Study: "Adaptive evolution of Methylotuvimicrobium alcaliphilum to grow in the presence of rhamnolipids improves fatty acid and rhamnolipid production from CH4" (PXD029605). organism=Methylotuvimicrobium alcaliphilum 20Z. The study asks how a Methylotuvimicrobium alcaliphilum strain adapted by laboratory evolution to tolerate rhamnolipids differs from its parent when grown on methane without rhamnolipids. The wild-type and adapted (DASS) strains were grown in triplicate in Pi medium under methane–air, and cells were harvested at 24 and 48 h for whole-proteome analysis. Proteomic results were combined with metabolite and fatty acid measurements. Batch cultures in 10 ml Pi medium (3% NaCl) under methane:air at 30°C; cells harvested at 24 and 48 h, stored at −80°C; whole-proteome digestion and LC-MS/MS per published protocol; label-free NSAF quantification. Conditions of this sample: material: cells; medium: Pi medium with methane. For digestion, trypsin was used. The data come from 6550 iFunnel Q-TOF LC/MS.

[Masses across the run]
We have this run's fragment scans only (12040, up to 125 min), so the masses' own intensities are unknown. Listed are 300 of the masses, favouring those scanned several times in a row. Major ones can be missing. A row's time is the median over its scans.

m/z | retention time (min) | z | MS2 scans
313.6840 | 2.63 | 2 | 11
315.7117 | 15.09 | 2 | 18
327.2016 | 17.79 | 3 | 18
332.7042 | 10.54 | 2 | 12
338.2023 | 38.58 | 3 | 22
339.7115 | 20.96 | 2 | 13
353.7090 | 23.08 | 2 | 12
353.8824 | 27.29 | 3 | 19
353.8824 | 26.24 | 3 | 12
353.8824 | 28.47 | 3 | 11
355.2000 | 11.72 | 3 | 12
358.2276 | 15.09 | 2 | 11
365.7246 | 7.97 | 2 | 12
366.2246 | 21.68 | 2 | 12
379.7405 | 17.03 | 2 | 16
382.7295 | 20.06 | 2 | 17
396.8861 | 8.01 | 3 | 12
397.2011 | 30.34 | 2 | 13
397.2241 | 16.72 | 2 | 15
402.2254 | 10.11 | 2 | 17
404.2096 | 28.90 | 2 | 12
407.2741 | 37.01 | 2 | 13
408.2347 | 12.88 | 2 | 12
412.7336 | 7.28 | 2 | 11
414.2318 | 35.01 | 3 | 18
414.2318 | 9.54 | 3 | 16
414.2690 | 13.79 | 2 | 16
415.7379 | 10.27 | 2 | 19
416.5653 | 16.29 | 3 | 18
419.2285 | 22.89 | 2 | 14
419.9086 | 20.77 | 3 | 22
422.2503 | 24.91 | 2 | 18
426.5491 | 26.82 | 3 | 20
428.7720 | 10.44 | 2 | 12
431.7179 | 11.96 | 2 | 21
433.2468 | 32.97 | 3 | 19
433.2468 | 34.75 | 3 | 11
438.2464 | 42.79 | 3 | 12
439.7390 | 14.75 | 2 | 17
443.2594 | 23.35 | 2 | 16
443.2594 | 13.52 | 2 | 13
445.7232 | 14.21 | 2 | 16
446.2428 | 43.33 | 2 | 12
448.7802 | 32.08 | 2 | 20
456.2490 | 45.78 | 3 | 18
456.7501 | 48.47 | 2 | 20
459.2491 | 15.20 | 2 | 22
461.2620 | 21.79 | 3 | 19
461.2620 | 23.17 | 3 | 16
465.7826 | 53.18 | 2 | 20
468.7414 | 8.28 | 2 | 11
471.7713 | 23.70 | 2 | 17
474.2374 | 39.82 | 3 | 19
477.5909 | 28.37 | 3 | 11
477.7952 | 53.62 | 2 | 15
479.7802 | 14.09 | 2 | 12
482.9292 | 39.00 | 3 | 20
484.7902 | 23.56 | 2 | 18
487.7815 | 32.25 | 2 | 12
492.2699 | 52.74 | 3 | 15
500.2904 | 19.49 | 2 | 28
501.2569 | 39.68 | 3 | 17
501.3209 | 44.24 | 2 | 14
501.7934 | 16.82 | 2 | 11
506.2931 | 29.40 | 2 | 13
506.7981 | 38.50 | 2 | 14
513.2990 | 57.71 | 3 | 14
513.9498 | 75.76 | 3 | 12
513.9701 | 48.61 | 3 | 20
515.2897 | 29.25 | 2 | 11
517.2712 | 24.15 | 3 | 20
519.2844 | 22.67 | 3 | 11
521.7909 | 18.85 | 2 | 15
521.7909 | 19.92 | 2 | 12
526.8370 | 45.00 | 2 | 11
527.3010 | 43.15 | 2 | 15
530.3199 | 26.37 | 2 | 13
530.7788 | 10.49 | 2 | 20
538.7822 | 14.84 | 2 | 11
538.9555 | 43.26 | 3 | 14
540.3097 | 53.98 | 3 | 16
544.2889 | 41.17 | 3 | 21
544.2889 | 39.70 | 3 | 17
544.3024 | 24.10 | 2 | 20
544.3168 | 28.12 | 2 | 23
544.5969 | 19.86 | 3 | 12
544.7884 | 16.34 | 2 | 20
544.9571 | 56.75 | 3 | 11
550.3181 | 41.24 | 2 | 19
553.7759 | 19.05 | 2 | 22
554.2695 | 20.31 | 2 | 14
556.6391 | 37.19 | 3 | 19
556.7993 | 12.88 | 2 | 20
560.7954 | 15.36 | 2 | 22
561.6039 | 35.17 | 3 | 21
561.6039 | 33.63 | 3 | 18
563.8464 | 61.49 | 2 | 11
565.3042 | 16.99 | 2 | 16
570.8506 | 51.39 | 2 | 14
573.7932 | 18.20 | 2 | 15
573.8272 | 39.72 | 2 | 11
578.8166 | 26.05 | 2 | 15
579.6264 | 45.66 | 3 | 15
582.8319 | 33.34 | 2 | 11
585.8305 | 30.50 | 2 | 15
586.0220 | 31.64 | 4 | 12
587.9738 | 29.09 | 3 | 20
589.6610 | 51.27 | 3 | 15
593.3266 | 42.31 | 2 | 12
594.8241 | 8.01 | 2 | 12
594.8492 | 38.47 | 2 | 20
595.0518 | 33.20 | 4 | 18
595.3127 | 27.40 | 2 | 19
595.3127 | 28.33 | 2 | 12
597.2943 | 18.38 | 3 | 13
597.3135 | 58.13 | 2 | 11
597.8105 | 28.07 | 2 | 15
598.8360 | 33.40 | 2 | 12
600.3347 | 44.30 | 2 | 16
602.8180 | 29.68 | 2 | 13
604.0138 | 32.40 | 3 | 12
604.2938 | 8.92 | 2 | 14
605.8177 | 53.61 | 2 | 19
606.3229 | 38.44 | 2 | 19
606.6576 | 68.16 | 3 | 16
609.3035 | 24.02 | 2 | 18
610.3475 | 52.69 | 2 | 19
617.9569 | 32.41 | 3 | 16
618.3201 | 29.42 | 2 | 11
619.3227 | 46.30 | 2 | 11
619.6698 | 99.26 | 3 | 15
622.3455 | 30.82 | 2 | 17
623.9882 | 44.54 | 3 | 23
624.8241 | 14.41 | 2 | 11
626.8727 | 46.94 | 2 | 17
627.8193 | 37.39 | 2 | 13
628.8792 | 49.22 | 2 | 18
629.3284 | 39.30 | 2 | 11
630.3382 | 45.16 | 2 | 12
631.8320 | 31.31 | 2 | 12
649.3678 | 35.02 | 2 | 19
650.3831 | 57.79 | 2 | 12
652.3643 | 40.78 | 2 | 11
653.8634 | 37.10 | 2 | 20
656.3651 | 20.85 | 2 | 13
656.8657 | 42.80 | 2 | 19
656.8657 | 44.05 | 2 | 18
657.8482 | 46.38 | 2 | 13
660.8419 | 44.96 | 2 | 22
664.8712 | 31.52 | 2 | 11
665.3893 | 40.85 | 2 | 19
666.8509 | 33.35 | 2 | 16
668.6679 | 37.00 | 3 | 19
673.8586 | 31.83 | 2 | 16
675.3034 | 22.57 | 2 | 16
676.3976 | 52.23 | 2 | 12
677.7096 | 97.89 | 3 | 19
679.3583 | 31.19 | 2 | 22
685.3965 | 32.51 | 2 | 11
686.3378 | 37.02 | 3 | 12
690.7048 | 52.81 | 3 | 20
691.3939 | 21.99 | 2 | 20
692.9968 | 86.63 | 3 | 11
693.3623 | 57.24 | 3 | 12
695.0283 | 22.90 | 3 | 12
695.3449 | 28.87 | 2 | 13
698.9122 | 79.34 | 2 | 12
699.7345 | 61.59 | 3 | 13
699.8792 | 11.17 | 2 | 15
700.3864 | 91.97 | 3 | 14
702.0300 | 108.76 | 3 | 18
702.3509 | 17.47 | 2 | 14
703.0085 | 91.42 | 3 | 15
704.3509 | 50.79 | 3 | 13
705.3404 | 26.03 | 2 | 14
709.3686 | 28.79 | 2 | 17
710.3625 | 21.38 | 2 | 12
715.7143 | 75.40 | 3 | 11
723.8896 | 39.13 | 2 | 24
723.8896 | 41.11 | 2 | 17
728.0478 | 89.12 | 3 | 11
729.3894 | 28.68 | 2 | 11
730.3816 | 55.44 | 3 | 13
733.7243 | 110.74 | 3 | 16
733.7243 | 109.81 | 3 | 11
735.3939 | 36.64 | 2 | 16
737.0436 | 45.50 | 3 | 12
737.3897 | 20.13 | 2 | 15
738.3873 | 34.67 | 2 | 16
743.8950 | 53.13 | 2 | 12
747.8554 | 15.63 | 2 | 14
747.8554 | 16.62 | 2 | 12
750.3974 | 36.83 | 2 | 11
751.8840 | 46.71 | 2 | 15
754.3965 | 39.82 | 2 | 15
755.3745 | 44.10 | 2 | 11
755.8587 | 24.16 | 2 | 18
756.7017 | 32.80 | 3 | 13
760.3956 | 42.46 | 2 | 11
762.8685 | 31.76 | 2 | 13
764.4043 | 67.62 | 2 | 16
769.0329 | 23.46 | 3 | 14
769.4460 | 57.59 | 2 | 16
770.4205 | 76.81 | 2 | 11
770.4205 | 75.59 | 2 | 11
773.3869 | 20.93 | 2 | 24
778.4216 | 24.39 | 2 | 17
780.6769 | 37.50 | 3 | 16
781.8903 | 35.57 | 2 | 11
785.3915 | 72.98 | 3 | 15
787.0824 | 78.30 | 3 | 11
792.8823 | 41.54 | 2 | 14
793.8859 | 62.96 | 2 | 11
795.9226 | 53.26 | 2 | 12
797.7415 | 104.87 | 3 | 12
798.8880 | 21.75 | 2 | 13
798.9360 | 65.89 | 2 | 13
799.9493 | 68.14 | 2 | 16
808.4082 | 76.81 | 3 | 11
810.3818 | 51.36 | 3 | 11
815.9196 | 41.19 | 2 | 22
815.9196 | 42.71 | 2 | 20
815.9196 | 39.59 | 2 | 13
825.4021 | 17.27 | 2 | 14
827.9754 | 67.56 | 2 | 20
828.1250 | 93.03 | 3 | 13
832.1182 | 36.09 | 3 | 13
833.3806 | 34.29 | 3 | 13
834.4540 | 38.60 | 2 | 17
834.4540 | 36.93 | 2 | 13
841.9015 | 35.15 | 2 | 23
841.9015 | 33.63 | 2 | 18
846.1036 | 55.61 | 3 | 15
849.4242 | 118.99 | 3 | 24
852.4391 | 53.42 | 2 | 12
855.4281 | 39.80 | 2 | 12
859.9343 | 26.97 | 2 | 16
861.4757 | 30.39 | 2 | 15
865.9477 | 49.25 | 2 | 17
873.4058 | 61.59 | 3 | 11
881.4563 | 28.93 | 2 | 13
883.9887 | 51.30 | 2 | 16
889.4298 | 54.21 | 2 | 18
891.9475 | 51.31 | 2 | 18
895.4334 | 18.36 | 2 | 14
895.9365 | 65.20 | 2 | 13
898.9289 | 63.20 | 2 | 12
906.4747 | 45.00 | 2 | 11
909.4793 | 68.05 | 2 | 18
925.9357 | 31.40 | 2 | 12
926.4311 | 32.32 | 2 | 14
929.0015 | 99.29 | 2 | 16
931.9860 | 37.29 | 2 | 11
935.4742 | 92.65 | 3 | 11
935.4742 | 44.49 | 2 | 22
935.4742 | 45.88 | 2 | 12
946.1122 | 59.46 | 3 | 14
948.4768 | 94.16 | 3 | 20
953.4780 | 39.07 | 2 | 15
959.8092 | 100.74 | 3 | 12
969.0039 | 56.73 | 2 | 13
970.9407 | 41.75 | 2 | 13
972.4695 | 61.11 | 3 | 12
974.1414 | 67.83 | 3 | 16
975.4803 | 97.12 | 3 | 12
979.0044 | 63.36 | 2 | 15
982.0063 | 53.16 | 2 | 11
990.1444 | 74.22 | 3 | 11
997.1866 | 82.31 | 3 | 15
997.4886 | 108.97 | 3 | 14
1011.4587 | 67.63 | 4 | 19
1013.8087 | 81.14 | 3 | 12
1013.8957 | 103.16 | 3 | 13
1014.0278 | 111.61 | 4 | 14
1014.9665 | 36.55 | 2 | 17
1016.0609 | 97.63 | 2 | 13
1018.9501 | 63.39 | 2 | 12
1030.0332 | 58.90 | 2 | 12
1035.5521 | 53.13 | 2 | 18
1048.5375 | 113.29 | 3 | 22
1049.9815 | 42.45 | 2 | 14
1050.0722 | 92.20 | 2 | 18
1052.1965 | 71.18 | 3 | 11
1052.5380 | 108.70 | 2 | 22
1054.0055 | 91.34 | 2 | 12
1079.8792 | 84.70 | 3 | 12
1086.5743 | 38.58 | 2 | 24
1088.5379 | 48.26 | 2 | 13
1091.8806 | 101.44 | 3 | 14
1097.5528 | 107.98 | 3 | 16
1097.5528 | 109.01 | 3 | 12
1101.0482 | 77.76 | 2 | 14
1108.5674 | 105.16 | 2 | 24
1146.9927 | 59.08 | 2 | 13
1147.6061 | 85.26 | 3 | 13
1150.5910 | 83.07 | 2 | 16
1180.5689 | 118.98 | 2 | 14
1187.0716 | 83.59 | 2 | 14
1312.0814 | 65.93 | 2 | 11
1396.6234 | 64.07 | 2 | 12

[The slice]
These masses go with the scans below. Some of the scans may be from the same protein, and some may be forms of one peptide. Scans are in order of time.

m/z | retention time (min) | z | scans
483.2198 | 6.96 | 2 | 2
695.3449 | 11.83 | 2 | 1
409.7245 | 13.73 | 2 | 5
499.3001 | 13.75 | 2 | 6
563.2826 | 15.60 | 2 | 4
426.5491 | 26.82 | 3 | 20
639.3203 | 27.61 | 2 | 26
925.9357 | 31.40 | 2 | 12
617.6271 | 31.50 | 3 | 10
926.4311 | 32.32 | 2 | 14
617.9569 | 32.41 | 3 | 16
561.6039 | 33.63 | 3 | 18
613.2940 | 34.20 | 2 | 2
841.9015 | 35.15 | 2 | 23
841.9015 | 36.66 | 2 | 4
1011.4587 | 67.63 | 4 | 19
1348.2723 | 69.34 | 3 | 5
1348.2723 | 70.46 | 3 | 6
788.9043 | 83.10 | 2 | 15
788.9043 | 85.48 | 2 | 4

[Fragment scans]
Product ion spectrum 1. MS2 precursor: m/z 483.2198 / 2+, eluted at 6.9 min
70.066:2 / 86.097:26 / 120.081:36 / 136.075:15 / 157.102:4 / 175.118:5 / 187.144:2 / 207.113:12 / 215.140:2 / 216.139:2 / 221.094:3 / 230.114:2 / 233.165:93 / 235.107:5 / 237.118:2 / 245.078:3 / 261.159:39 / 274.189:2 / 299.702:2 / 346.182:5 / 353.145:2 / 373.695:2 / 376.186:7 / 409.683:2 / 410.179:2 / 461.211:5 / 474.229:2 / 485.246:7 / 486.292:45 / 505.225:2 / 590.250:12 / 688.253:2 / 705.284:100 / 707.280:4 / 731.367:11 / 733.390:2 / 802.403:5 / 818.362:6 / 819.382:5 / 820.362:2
Best match: FIDEDGNR (very strong)
Identified fragments: 86.10 imm. L/I, 120.08 imm. F, 175.12 y1, 233.17 a2, 245.08 int. DE, 261.16 b2, 346.18 y3, 353.15 y6^2+, 376.19 b3, 409.68 y7^2+, 461.21 y4, 505.23 b4, 590.25 y5, 688.25 y6-NH3, 705.28 y6, 818.36 y7

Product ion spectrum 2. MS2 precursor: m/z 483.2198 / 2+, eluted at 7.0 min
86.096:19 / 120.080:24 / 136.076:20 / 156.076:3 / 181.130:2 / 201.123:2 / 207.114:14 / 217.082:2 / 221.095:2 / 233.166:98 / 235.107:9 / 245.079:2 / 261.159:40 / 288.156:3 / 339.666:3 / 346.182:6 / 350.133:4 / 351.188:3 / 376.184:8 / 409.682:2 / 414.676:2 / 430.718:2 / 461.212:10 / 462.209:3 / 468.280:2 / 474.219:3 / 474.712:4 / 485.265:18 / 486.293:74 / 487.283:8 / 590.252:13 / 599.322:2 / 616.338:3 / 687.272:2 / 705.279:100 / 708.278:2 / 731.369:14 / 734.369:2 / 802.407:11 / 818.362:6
The same precursor as scan 1 and at about the same time. Shared peaks include that scan's b2, b3, y3, y4, y5, y6, y7 and y7^2+.
Best match: FIDEDGNR (very strong)
Identified fragments: 86.10 imm. L/I, 120.08 imm. F, 233.17 a2, 261.16 b2, 346.18 y3, 376.18 b3, 409.68 y7^2+, 461.21 y4, 590.25 y5, 687.27 y6-H2O, 705.28 y6, 818.36 y7

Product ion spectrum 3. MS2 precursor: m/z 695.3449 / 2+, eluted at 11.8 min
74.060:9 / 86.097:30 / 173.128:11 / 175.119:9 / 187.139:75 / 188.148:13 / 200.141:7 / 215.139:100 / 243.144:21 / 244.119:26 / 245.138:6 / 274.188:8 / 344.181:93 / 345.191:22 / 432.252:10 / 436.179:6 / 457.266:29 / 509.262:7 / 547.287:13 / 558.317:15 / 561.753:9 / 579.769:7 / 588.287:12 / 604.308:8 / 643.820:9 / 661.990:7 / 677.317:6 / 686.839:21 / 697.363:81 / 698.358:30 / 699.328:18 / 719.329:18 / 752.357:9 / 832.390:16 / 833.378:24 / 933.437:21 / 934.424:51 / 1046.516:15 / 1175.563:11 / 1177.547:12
Best match: TLEITNNGDSAVR (very strong)
Identified fragments: 74.06 a1, 86.10 imm. L/I, 175.12 y1, 215.14 b2, 274.19 y2, 344.18 b3, 432.25 y4, 457.27 b4, 547.29 y5, 558.32 b5, 579.77 y11-NH3^2+, 588.29 y11^2+, 604.31 y6, 686.84 prec-NH3^2+, 832.39 y8, 933.44 y9, 1046.52 y10, 1175.56 y11

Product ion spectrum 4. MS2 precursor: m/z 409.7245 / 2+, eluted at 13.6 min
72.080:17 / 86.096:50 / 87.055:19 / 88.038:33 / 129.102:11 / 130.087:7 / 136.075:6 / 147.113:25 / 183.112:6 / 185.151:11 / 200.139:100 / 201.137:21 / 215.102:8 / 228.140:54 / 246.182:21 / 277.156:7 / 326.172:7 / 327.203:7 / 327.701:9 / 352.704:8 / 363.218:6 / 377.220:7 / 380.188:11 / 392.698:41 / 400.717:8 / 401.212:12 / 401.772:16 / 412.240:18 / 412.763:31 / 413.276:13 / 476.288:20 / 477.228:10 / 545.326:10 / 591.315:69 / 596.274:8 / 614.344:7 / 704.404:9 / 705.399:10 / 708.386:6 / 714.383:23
Best match: NLDVMVK (very strong)
Identified fragments: 72.08 imm. V, 86.10 imm. L/I, 87.06 a1, 88.04 imm. D, 129.10 y1-H2O, 130.09 y1-NH3, 147.11 y1, 200.14 a2, 215.10 int. DV, 246.18 y2, 352.70 y6^2+, 377.22 y3, 400.72 prec-H2O^2+, 401.21 prec-NH3^2+, 476.29 y4, 591.32 y5, 704.40 y6

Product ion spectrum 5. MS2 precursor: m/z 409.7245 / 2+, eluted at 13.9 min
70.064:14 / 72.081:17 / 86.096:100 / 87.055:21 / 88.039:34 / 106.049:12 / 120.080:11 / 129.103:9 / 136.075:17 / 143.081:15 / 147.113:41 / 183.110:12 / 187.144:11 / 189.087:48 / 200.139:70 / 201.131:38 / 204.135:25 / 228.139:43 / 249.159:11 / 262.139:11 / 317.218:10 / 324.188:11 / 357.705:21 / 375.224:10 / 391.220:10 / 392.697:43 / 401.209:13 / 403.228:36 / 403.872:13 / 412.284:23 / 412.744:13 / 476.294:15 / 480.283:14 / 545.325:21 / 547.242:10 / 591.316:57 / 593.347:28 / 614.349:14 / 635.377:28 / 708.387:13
Same precursor as scan 4 and at about the same time. The peaks in common include that scan's y1, y4 and y5.
Best match: NLDVMVK (strong)
Identified fragments: 72.08 imm. V, 86.10 imm. L/I, 87.06 a1, 88.04 imm. D, 129.10 y1-H2O, 147.11 y1, 200.14 a2, 401.21 prec-NH3^2+, 476.29 y4, 591.32 y5

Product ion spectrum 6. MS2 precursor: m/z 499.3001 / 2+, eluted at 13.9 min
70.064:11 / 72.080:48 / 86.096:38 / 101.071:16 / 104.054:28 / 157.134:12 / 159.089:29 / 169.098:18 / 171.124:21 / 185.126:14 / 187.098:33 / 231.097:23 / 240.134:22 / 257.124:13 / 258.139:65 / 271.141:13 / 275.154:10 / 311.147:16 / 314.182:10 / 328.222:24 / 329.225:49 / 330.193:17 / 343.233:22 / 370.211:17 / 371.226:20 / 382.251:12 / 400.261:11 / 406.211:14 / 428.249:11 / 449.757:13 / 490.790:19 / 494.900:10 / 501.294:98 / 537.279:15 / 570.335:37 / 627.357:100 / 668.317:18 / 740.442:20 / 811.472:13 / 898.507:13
Best match: no confident match

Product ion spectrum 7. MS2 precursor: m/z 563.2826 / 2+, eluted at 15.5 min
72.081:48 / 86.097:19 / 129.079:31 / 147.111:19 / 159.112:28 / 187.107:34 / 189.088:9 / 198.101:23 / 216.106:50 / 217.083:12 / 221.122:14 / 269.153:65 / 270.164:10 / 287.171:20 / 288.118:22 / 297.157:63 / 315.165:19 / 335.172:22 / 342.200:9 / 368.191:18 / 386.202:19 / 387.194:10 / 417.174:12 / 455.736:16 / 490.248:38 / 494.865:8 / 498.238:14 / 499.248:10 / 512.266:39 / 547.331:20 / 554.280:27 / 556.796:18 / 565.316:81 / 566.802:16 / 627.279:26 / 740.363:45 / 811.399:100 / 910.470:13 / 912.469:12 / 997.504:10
Best match: AGSVALEYGMK (very strong)
Identified fragments: 72.08 imm. V, 86.10 imm. L/I, 147.11 y1, 159.11 int. SV-CO, 187.11 int. SV, 287.17 a4, 297.16 b4-H2O, 315.17 b4, 335.17 y3, 368.19 b5-H2O, 386.20 b5, 455.74 y8^2+, 490.25 y9-H2O^2+, 498.24 y4, 499.25 y9^2+, 554.28 prec-H2O^2+, 627.28 y5, 740.36 y6, 811.40 y7, 910.47 y8, 997.50 y9

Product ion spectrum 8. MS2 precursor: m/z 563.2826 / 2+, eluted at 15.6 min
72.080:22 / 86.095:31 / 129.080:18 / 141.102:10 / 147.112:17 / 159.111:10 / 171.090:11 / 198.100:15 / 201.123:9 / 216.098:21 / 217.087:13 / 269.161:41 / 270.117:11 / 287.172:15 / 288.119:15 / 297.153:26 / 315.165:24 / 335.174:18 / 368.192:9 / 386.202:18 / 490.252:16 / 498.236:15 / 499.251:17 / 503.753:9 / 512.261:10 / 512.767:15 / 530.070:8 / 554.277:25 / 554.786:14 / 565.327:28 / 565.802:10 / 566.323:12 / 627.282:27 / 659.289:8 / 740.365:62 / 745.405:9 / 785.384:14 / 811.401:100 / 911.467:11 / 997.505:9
The same precursor as scan 7 and at about the same time. Recurring here: that scan's y1, y3, y4, y5, y6, y7, y9 and y9^2+.
Best match: AGSVALEYGMK (very strong)
Identified fragments: 72.08 imm. V, 86.10 imm. L/I, 147.11 y1, 216.10 b3, 287.17 a4, 297.15 b4-H2O, 315.17 b4, 335.17 y3, 368.19 b5-H2O, 386.20 b5, 490.25 y9-H2O^2+, 498.24 y4, 499.25 y9^2+, 554.28 prec-H2O^2+, 627.28 y5, 740.37 y6, 811.40 y7, 997.51 y9

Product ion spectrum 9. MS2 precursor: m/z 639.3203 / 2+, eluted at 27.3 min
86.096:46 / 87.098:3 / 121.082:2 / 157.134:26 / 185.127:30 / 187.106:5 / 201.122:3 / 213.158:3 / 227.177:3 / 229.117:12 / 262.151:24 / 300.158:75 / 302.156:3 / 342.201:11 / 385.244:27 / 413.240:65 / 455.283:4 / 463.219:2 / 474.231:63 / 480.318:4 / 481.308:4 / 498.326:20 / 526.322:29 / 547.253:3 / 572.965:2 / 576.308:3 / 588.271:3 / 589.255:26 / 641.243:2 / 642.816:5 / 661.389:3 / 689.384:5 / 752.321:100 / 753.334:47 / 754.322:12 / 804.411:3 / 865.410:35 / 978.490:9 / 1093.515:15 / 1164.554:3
Best match: LADLIYDPDSR (very strong)
Identified fragments: 86.10 imm. L/I, 87.10 imm. L/I iso1, 157.13 a2, 185.13 b2, 201.12 int. DL-CO, 227.18 int. LI, 229.12 int. DL, 262.15 y2, 300.16 b3, 342.20 int. DLI, 385.24 a4, 413.24 b4, 474.23 y4, 498.33 a5, 526.32 b5, 547.25 y9^2+, 589.26 y5, 661.39 a6, 689.38 b6, 752.32 y6, 804.41 b7, 865.41 y7, 978.49 y8, 1093.52 y9, 1164.55 y10

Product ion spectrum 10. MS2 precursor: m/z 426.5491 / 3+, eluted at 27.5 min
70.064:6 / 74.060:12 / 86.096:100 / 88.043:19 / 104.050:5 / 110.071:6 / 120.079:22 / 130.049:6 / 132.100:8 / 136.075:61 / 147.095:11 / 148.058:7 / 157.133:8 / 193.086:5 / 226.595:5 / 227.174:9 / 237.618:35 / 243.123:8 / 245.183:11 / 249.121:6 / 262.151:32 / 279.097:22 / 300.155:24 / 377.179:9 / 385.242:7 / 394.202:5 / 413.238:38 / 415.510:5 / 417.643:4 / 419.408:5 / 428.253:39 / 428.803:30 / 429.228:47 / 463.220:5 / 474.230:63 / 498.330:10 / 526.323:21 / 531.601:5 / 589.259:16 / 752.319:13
Same neutral mass as scan 9, at another charge and at about the same time. Recurring here: scan 9's b3, b4, b5, y2, y4, y5 and y6.
Best match: LADLIYDPDSR (very strong)
Identified fragments: 70.06 imm. P, 86.10 imm. L/I, 136.08 imm. Y, 157.13 a2, 227.17 int. LI, 237.62 y4^2+, 262.15 y2, 279.10 int. YD, 300.16 b3, 377.18 y3, 385.24 a4, 413.24 b4, 474.23 y4, 498.33 a5, 526.32 b5, 589.26 y5, 752.32 y6

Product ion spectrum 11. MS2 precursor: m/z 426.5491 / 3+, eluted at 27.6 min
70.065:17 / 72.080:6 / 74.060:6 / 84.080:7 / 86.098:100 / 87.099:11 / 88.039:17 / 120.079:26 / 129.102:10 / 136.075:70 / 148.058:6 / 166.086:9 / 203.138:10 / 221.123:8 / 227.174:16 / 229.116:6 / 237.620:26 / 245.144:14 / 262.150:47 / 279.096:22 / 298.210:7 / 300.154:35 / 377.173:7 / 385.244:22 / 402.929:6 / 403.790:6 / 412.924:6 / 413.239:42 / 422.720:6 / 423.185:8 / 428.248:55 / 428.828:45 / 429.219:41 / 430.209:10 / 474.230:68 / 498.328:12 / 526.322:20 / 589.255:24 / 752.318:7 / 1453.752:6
Same precursor as scan 10 and at about the same time. Recurring here: that scan's b4, b5, y2, y3, y4, y4^2+, y5 and y6.
Best match: LADLIYDPDSR (very strong)
Identified fragments: 70.07 imm. P, 86.10 imm. L/I, 88.04 imm. D, 136.08 imm. Y, 227.17 int. LI, 229.12 int. DL, 237.62 y4^2+, 262.15 y2, 279.10 int. YD, 300.15 b3, 377.17 y3, 385.24 a4, 413.24 b4, 474.23 y4, 498.33 a5, 526.32 b5, 589.26 y5, 752.32 y6

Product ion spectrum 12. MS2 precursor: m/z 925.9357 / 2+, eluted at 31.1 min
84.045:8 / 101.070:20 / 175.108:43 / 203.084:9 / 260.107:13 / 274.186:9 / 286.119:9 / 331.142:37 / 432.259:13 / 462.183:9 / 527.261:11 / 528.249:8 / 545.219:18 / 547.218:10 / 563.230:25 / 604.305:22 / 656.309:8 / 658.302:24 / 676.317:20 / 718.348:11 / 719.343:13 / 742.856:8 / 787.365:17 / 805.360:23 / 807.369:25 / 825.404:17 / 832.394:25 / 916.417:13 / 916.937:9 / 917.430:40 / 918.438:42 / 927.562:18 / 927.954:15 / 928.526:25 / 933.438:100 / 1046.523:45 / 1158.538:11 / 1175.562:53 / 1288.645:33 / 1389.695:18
Compared with scan 3, the neutral mass is about 461.18 Da heavier. Shared peaks include scan 3's y2, y4, y6, y8, y9, y10 and y11. Shifted by that mass: that scan's b2 to 676.32 (b6 here), b3 to 805.36 (b7 here), b4 to 918.44 (b8 here).
Best match: AMQMTLEITNNGDSAVR (very strong)
Identified fragments: 84.05 imm. E-H2O, 101.07 imm. Q, 203.08 b2, 260.11 int. MQ, 274.19 y2, 331.14 b3, 432.26 y4, 462.18 b4, 545.22 b5-H2O, 563.23 b5, 604.31 y6, 658.30 b6-H2O, 676.32 b6, 718.35 y7, 805.36 b7, 832.39 y8, 916.42 y9-NH3, 916.94 prec-H2O^2+, 917.43 prec-NH3^2+, 918.44 b8, 933.44 y9, 1046.52 y10, 1158.54 y11-NH3, 1175.56 y11, 1288.65 y12, 1389.70 y13

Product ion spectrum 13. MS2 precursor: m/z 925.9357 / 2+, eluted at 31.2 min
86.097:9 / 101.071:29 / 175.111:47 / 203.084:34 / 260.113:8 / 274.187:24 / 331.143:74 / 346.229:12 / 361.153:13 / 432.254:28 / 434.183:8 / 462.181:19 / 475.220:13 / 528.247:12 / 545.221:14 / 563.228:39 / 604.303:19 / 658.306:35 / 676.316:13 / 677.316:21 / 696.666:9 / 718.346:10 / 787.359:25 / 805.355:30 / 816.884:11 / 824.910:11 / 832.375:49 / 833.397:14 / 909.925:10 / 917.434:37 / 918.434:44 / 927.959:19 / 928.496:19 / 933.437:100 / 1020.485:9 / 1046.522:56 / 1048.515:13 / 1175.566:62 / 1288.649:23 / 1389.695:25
Same precursor as scan 12 and at about the same time. Recurring here: scan 12's y4, y6, y7, y9, y10, y11, y12 and y13.
Best match: AMQMTLEITNNGDSAVR (very strong)
Identified fragments: 86.10 imm. L/I, 101.07 imm. Q, 203.08 b2, 274.19 y2, 331.14 b3, 361.15 int. QMT, 432.25 y4, 462.18 b4, 475.22 int. MTLE, 545.22 b5-H2O, 563.23 b5, 604.30 y6, 658.31 b6-H2O, 676.32 b6, 718.35 y7, 805.36 b7, 824.91 y15^2+, 917.43 prec-NH3^2+, 918.43 b8, 933.44 y9, 1046.52 y10, 1175.57 y11, 1288.65 y12, 1389.70 y13

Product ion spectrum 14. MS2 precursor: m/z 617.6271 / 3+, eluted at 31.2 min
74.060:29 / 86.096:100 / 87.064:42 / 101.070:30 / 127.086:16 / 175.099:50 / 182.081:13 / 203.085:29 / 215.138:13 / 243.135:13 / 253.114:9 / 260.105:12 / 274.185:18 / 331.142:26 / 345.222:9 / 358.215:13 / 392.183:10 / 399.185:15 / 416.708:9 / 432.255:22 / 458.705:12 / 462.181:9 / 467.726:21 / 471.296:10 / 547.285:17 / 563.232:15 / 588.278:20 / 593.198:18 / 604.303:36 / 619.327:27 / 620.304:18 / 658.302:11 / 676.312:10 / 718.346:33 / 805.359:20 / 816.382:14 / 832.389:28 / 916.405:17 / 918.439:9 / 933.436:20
Same neutral mass as scan 12, in a different charge state and at about the same time. The peaks in common include that scan's b7, b8, y2, y4, y6, y7, y8 and y9.
Best match: AMQMTLEITNNGDSAVR (very strong)
Identified fragments: 74.06 imm. T, 86.10 imm. L/I, 101.07 imm. Q, 203.09 b2, 215.14 int. TL, 243.14 int. LE, 260.11 int. MQ, 274.19 y2, 331.14 b3, 345.22 y3, 432.26 y4, 458.71 y9-NH3^2+, 462.18 b4, 547.29 y5, 563.23 b5, 588.28 y11^2+, 604.30 y6, 658.30 b6-H2O, 676.31 b6, 718.35 y7, 805.36 b7, 816.38 y15-NH3^2+, 832.39 y8, 916.41 y9-NH3, 918.44 b8, 933.44 y9

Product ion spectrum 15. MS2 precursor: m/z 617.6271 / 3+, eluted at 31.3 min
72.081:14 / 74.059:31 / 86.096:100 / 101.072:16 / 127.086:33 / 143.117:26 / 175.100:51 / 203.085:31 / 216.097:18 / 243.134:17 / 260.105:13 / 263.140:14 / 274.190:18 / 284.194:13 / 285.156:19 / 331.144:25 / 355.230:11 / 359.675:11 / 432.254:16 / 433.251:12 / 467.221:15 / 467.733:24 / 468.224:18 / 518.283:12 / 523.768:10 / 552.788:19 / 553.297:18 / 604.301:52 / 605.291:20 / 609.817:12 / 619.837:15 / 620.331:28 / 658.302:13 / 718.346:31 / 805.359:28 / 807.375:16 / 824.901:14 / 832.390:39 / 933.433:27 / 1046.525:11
Same precursor as scan 14 and at about the same time. Recurring here: that scan's b3, b7, y2, y4, y6, y7, y8 and y9.
Best match: AMQMTLEITNNGDSAVR (very strong)
Identified fragments: 72.08 imm. V, 74.06 imm. T, 86.10 imm. L/I, 101.07 imm. Q, 203.09 b2, 216.10 int. TN, 243.13 int. LE, 260.11 int. MQ, 274.19 y2, 331.14 b3, 359.68 y7^2+, 432.25 y4, 467.22 y9^2+, 523.77 y10^2+, 604.30 y6, 658.30 b6-H2O, 718.35 y7, 805.36 b7, 824.90 y15^2+, 832.39 y8, 933.43 y9, 1046.53 y10

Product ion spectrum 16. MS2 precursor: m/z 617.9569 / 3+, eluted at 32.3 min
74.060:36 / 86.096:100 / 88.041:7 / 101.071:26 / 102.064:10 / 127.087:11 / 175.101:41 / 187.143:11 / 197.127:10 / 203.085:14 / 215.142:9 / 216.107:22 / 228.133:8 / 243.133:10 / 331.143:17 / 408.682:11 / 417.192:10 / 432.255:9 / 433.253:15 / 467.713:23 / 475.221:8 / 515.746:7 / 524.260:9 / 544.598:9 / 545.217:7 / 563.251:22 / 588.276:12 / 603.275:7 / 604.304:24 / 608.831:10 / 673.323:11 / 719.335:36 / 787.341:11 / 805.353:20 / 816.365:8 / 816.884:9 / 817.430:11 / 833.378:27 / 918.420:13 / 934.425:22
Relative to scan 14, the neutral mass is about 0.99 Da heavier. Recurring here: that scan's b2, b3, b7, y4 and y6. Moved by the same mass: that scan's y7 to 719.34, y8 to 833.38, y9 to 934.43.
Best match: AMQMTLEITNN(deam)GDSAVR (very strong)
Identified fragments: 74.06 imm. T, 86.10 imm. L/I, 88.04 imm. D, 101.07 imm. Q, 203.09 b2, 243.13 int. LE, 331.14 b3, 408.68 y8-NH3^2+, 417.19 y8^2+, 432.26 y4, 467.71 y9^2+, 475.22 int. MTLE, 515.75 y10-NH3^2+, 524.26 y10^2+, 545.22 b5-H2O, 604.30 y6, 719.34 y7, 787.34 b7-H2O, 805.35 b7, 816.88 y15-NH3^2+, 833.38 y8, 934.43 y9

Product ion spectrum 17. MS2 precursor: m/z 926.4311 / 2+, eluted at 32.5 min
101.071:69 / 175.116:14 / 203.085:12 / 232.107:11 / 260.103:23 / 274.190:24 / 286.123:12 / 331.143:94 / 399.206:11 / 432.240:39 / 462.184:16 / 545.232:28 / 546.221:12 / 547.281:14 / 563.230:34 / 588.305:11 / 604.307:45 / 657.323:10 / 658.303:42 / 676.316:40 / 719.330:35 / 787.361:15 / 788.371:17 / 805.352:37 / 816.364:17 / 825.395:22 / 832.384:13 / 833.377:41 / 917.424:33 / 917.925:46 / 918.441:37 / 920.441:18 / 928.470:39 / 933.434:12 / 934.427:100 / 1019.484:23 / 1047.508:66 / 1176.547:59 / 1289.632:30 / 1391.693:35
The same neutral mass as scan 16, in a different charge state and at about the same time. Recurring here: scan 16's b2, b3, b7, y6, y7, y8 and y9.
Best match: AMQMTLEITNN(deam)GDSAVR (very strong)
Identified fragments: 101.07 imm. Q, 175.12 y1, 203.09 b2, 274.19 y2, 331.14 b3, 462.18 b4, 547.28 y5, 563.23 b5, 604.31 y6, 658.30 b6-H2O, 676.32 b6, 719.33 y7, 805.35 b7, 825.40 y15^2+, 833.38 y8, 917.42 prec-H2O^2+, 917.93 prec-NH3^2+, 918.44 b8, 934.43 y9, 1019.48 b9, 1047.51 y10, 1176.55 y11, 1289.63 y12

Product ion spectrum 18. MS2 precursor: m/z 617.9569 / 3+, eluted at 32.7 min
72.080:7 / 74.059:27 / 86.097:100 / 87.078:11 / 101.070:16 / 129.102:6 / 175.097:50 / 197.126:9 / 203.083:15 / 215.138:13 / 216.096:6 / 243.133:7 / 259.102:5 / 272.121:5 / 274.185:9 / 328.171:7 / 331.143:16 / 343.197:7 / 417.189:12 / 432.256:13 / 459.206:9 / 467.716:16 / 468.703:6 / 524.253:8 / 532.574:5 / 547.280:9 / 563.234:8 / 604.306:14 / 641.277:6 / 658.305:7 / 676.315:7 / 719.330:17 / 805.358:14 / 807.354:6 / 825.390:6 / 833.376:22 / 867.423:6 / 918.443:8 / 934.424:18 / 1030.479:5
Same precursor as scan 16 and at about the same time. Recurring here: that scan's y4, y6, y7, y8, y8^2+, y9, y9^2+ and y10^2+.
Best match: AMQMTLEITNN(deam)GDSAVR (very strong)
Identified fragments: 72.08 imm. V, 74.06 imm. T, 86.10 imm. L/I, 101.07 imm. Q, 197.13 int. TL-H2O, 203.08 b2, 215.14 int. TL, 216.10 int. TN, 243.13 int. LE, 274.19 y2, 331.14 b3, 417.19 y8^2+, 432.26 y4, 459.21 y9-NH3^2+, 467.72 y9^2+, 524.25 y10^2+, 547.28 y5, 563.23 b5, 604.31 y6, 658.31 b6-H2O, 676.32 b6, 719.33 y7, 805.36 b7, 825.39 y15^2+, 833.38 y8, 918.44 b8, 934.42 y9, 1030.48 y10-NH3

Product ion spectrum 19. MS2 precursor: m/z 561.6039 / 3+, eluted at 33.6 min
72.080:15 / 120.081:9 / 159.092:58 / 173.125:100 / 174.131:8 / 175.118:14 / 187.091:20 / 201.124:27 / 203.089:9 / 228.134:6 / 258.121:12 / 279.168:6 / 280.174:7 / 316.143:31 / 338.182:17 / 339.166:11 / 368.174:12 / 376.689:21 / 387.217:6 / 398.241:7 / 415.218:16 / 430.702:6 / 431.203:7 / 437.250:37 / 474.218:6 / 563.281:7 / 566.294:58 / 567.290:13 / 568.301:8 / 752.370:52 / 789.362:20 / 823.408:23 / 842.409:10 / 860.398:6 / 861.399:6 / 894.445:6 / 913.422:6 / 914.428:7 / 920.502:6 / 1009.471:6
Best match: TVDVTASDAAWEVYR (very strong)
Identified fragments: 72.08 imm. V, 159.09 imm. W, 175.12 y1, 201.12 b2, 258.12 int. AW, 338.18 y2, 368.17 y5-NH3^2+, 376.69 y5^2+, 415.22 b4, 437.25 y3, 566.29 y4, 752.37 y5, 789.36 b8, 823.41 y6, 860.40 b9, 861.40 b9 iso1, 894.45 y7, 913.42 b10-H2O, 914.43 b10-H2O iso1, 1009.47 y8

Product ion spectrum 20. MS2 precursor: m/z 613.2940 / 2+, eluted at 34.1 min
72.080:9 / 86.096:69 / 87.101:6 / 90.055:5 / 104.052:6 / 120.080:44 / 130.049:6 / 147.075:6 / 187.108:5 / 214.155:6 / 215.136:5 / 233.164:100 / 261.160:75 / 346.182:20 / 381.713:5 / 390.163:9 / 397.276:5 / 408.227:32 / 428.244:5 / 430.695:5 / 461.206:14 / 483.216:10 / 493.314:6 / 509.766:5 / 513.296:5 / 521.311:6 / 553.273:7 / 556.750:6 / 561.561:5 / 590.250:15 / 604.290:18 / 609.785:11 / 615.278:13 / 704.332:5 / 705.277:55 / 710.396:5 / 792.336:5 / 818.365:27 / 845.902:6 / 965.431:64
Compared with scan 1, this peptide measures about 260.15 Da heavier. The peaks in common include that scan's y3, y4, y5, y6 and y7. Shifted by that mass, divided by the ion's charge: that scan's b2 to 521.31 (b4 here), y6^2+ to 483.22 (y8^2+ here).
Best match: LFFIDEDGNR (very strong)
Identified fragments: 86.10 imm. L/I, 87.10 imm. L/I iso1, 120.08 imm. F, 233.16 a2, 261.16 b2, 346.18 y3, 408.23 b3, 461.21 y4, 483.22 y8^2+, 493.31 a4, 521.31 b4, 556.75 y9^2+, 590.25 y5, 604.29 prec-H2O^2+, 705.28 y6, 818.37 y7, 965.43 y8

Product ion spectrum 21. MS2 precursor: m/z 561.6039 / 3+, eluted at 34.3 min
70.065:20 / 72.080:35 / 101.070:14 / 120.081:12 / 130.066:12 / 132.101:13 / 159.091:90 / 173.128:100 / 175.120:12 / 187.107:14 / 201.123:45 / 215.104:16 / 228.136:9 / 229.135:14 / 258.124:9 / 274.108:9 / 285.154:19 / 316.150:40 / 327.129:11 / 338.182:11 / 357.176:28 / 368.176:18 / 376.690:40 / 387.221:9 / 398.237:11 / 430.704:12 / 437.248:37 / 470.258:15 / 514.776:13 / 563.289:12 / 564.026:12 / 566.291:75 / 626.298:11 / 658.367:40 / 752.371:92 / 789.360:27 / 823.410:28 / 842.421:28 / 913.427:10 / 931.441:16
The same precursor as scan 19. The peaks in common include scan 19's b8, y1, y2, y3, y4, y5, y5^2+ and y6.
Best match: TVDVTASDAAWEVYR (very strong)
Identified fragments: 72.08 imm. V, 159.09 imm. W, 173.13 a2, 175.12 y1, 187.11 int. VD-CO, 201.12 b2, 215.10 int. VD, 258.12 int. AW, 316.15 b3, 338.18 y2, 368.18 y5-NH3^2+, 376.69 y5^2+, 437.25 y3, 566.29 y4, 752.37 y5, 789.36 b8, 823.41 y6, 913.43 b10-H2O, 931.44 b10

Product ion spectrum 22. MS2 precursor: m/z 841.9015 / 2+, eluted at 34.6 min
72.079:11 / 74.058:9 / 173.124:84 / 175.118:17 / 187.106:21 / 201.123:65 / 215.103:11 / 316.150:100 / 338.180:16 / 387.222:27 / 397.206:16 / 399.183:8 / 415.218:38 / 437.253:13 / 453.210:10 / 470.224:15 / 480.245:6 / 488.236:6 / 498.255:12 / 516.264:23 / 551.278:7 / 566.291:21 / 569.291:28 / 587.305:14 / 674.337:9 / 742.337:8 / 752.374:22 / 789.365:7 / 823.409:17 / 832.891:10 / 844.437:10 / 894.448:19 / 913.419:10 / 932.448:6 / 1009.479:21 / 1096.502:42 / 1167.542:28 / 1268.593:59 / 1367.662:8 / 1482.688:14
The same neutral mass as scan 19, in a different charge state. Recurring here: that scan's y1, y2, y3, y4, y5, y6, y7 and y8.
Best match: TVDVTASDAAWEVYR (very strong)
Identified fragments: 72.08 imm. V, 175.12 y1, 187.11 int. VD-CO, 201.12 b2, 215.10 int. VD, 316.15 b3, 338.18 y2, 387.22 a4, 397.21 b4-H2O, 415.22 b4, 437.25 y3, 498.26 b5-H2O, 516.26 b5, 566.29 y4, 569.29 b6-H2O, 587.31 b6, 674.34 b7, 752.37 y5, 789.37 b8, 823.41 y6, 832.89 prec-H2O^2+, 894.45 y7, 913.42 b10-H2O, 1009.48 y8, 1096.50 y9, 1167.54 y10, 1268.59 y11, 1367.66 y12, 1482.69 y13

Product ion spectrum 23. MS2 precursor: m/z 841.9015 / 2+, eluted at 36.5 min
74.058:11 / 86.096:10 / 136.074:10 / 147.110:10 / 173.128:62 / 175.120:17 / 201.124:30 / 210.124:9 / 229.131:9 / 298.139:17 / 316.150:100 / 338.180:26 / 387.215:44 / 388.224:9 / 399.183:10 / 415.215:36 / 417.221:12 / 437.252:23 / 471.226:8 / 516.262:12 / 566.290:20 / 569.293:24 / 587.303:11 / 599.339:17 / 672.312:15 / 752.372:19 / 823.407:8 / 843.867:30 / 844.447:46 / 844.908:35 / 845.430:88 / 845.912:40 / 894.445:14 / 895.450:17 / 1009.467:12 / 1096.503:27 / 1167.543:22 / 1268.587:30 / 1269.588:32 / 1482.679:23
The same precursor as scan 22, but 2 min later. Shared peaks include scan 22's y5, y6, y7, y8, y9, y10, y11 and y13.
Best match: TVDVTASDAAWEVYR (very strong)
Identified fragments: 74.06 imm. T, 136.07 imm. Y, 173.13 a2, 175.12 y1, 201.12 b2, 298.14 b3-H2O, 316.15 b3, 338.18 y2, 415.22 b4, 437.25 y3, 516.26 b5, 566.29 y4, 569.29 b6-H2O, 587.30 b6, 752.37 y5, 823.41 y6, 894.45 y7, 1009.47 y8, 1096.50 y9, 1167.54 y10, 1268.59 y11, 1269.59 y11 iso1, 1482.68 y13

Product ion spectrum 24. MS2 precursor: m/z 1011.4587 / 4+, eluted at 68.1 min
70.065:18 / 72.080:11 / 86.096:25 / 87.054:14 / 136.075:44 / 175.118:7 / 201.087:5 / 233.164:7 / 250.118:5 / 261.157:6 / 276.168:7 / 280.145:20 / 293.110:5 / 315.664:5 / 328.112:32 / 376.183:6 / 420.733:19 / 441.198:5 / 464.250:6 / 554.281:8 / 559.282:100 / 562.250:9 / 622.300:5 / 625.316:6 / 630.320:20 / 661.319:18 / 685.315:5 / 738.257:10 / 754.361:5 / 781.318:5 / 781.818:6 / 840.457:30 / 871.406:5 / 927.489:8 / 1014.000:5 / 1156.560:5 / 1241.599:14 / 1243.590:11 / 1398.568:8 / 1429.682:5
Best match: FLDADVYEDDTNYPDDLLAEEGLSVSDNSPLAPGETR (strong)
Identified fragments: 70.07 imm. P, 72.08 imm. V, 86.10 imm. L/I, 87.05 imm. N, 136.08 imm. Y, 175.12 y1, 201.09 int. AE, 233.16 a2, 261.16 b2, 276.17 y2, 280.15 y5^2+, 315.66 y6^2+, 328.11 int. PDD, 376.18 b3, 420.73 y8^2+, 441.20 int. PDDL, 464.25 y9^2+, 554.28 int. PDDLL, 559.28 y5, 562.25 b5, 622.30 y12^2+, 625.32 int. PDDLLA, 630.32 y6, 661.32 b6, 840.46 y8, 927.49 y9, 1156.56 y11, 1241.60 y24^2+, 1243.59 y12, 1398.57 b12, 1429.68 y14

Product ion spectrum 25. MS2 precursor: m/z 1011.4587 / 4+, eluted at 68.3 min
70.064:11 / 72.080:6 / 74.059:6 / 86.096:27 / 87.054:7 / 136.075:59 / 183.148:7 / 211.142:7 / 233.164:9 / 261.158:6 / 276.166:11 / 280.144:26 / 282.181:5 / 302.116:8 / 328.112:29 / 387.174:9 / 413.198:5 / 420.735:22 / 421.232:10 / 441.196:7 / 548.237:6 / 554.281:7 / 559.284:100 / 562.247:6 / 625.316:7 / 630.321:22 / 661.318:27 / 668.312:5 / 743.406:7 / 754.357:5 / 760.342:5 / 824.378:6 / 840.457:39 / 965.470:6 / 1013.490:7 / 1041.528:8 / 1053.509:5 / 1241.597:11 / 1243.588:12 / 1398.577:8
Same precursor as scan 24 and at about the same time. Recurring here: scan 24's y2, y5, y5^2+, y6, y8, y8^2+, y12 and y24^2+.
Best match: FLDADVYEDDTNYPDDLLAEEGLSVSDNSPLAPGETR (strong)
Identified fragments: 70.06 imm. P, 72.08 imm. V, 74.06 imm. T, 86.10 imm. L/I, 87.05 imm. N, 136.08 imm. Y, 183.15 int. PL-CO, 211.14 int. PL, 233.16 a2, 261.16 b2, 276.17 y2, 280.14 y5^2+, 282.18 int. PLA, 328.11 int. PDD, 420.74 y8^2+, 441.20 int. PDDL, 554.28 int. PDDLL, 559.28 y5, 562.25 b5, 625.32 int. PDDLLA, 630.32 y6, 661.32 b6, 743.41 y7, 824.38 b7, 840.46 y8, 1041.53 y10, 1241.60 y24^2+, 1243.59 y12, 1398.58 b12

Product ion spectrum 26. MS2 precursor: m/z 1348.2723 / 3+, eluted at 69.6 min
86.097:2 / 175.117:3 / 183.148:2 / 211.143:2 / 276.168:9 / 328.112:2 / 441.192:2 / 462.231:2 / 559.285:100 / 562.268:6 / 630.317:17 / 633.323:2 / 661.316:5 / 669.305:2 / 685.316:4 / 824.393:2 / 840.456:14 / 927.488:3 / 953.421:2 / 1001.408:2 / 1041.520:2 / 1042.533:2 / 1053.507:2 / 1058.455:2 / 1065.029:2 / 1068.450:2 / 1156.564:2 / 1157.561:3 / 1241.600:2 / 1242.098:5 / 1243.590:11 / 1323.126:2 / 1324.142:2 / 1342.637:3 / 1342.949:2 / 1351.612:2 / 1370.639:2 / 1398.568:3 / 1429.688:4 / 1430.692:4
The same neutral mass as scan 24, in a different charge state. The peaks in common include that scan's y5, y6, y8, y9, y11, y12, y14 and y24^2+.
Best match: FLDADVYEDDTNYPDDLLAEEGLSVSDNSPLAPGETR (very strong)
Identified fragments: 86.10 imm. L/I, 175.12 y1, 183.15 int. PL-CO, 211.14 int. PL, 276.17 y2, 328.11 int. PDD, 462.23 y4, 559.29 y5, 630.32 y6, 633.32 a6, 661.32 b6, 824.39 b7, 840.46 y8, 927.49 y9, 953.42 b8, 1041.52 y10, 1068.45 b9, 1156.56 y11, 1157.56 y11 iso1, 1241.60 y24^2+, 1243.59 y12, 1323.13 y25^2+, 1342.64 y13, 1398.57 b12, 1429.69 y14, 1430.69 y27^2+

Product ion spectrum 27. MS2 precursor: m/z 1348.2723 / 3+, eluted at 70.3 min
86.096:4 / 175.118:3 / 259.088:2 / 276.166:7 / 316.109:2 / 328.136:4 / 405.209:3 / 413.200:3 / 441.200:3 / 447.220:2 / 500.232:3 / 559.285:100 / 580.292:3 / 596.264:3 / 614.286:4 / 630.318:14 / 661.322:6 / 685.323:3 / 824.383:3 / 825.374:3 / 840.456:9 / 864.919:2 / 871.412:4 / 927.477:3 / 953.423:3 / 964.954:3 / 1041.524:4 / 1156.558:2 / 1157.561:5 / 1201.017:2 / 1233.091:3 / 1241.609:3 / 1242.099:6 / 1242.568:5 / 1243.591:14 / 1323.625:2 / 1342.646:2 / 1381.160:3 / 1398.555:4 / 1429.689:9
The same precursor as scan 26. Shared peaks include scan 26's y8, y9, y10, y11, y12, y13, y14 and y24^2+.
Best match: FLDADVYEDDTNYPDDLLAEEGLSVSDNSPLAPGETR (very strong)
Identified fragments: 86.10 imm. L/I, 175.12 y1, 276.17 y2, 405.21 y3, 441.20 int. PDDL, 447.22 b4, 559.29 y5, 630.32 y6, 661.32 b6, 824.38 b7, 840.46 y8, 864.92 y17^2+, 927.48 y9, 953.42 b8, 964.95 y19^2+, 1041.52 y10, 1156.56 y11, 1233.09 y24-NH3^2+, 1241.61 y24^2+, 1243.59 y12, 1342.65 y13, 1398.56 b12, 1429.69 y14

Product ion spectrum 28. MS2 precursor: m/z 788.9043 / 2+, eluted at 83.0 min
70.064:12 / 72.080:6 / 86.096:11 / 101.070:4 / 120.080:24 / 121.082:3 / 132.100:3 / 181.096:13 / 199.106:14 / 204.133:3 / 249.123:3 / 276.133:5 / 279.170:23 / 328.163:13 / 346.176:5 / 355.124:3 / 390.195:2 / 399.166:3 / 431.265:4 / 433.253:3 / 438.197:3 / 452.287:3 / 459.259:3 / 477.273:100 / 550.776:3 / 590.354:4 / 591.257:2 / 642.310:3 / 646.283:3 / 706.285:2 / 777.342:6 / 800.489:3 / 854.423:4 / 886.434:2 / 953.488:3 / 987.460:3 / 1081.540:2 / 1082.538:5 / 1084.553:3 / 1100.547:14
Best match: QMTMVDAPLIPTFI (very strong)
Identified fragments: 70.06 imm. P, 72.08 imm. V, 86.10 imm. L/I, 101.07 a1, 120.08 imm. F, 121.08 imm. F iso1, 132.10 y1, 181.10 int. PT-H2O, 199.11 int. PT, 249.12 int. TF, 279.17 y2, 328.16 int. PTF-H2O, 346.18 int. PTF, 459.26 y4-H2O, 477.27 y4, 590.35 y5, 591.26 b5, 706.29 b6, 800.49 y7, 987.46 b9, 1082.54 b10-H2O, 1100.55 b10

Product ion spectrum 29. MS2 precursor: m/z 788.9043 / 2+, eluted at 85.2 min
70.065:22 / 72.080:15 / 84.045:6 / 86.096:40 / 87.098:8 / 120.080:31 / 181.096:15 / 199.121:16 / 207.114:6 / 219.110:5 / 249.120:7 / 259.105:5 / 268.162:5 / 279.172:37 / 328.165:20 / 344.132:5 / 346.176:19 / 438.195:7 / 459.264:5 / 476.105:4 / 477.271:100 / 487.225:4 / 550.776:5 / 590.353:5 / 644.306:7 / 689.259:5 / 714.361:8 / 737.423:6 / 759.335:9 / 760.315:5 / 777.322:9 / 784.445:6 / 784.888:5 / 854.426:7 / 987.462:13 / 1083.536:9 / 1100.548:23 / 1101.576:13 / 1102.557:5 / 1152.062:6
Same precursor as scan 28, but 2 min later. Recurring here: scan 28's b9, b10, y2, y4 and y5.
Best match: QMTMVDAPLIPTFI (strong)
Identified fragments: 70.07 imm. P, 72.08 imm. V, 84.05 imm. Q-NH3, 86.10 imm. L/I, 87.10 imm. L/I iso1, 120.08 imm. F, 279.17 y2, 328.17 int. PTF-H2O, 344.13 b3-NH3, 346.18 int. PTF, 459.26 y4-H2O, 477.27 y4, 590.35 y5, 689.26 b6-NH3, 777.32 b7, 987.46 b9, 1100.55 b10

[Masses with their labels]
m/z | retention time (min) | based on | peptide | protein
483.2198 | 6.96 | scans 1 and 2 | FIDEDGNR | pmoB
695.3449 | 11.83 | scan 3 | TLEITNNGDSAVR | pmoB
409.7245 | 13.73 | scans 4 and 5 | NLDVMVK | rpsK
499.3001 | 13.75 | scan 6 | unknown | -
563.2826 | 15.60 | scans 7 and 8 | AGSVALEYGMK | rpsK
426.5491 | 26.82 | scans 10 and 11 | LADLIYDPDSR | pmoB
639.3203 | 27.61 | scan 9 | LADLIYDPDSR | pmoB
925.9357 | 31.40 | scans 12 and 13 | AMQMTLEITNNGDSAVR | pmoB
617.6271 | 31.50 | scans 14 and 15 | AMQMTLEITNNGDSAVR | pmoB
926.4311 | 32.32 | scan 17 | AMQMTLEITNN(deam)GDSAVR | pmoB
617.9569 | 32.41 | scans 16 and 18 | AMQMTLEITNN(deam)GDSAVR | pmoB
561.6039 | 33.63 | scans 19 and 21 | TVDVTASDAAWEVYR | pmoB
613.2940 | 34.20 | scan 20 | LFFIDEDGNR | pmoB
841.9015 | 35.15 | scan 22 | TVDVTASDAAWEVYR | pmoB
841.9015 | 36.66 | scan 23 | TVDVTASDAAWEVYR | pmoB
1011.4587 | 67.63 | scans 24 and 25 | FLDADVYEDDTNYPDDLLAEEGLSVSDNSPLAPGETR | pmoB
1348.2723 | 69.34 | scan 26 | FLDADVYEDDTNYPDDLLAEEGLSVSDNSPLAPGETR | pmoB
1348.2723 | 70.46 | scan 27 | FLDADVYEDDTNYPDDLLAEEGLSVSDNSPLAPGETR | pmoB
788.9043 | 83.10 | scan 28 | QMTMVDAPLIPTFI | pmoB
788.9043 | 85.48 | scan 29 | QMTMVDAPLIPTFI | pmoB

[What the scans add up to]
- Scans 1, 2, 3, 9, 10, 11, 12, 13, 14, 15, 16, 17, 18, 19, 20, 21, 22, 23, 24, 25, 26, 27, 28 and 29: 8 peptides of Particulate methane monooxygenase, B subunit (pmoB, G4SZ64). These scans cover residues 297-313, 324-386 and 391-414 of its 414 residues.
- Scans 4, 5, 7 and 8: 2 peptides of Small ribosomal subunit protein uS11 (rpsK, G4STJ6). These scans cover residues 69-86 of its 128 residues.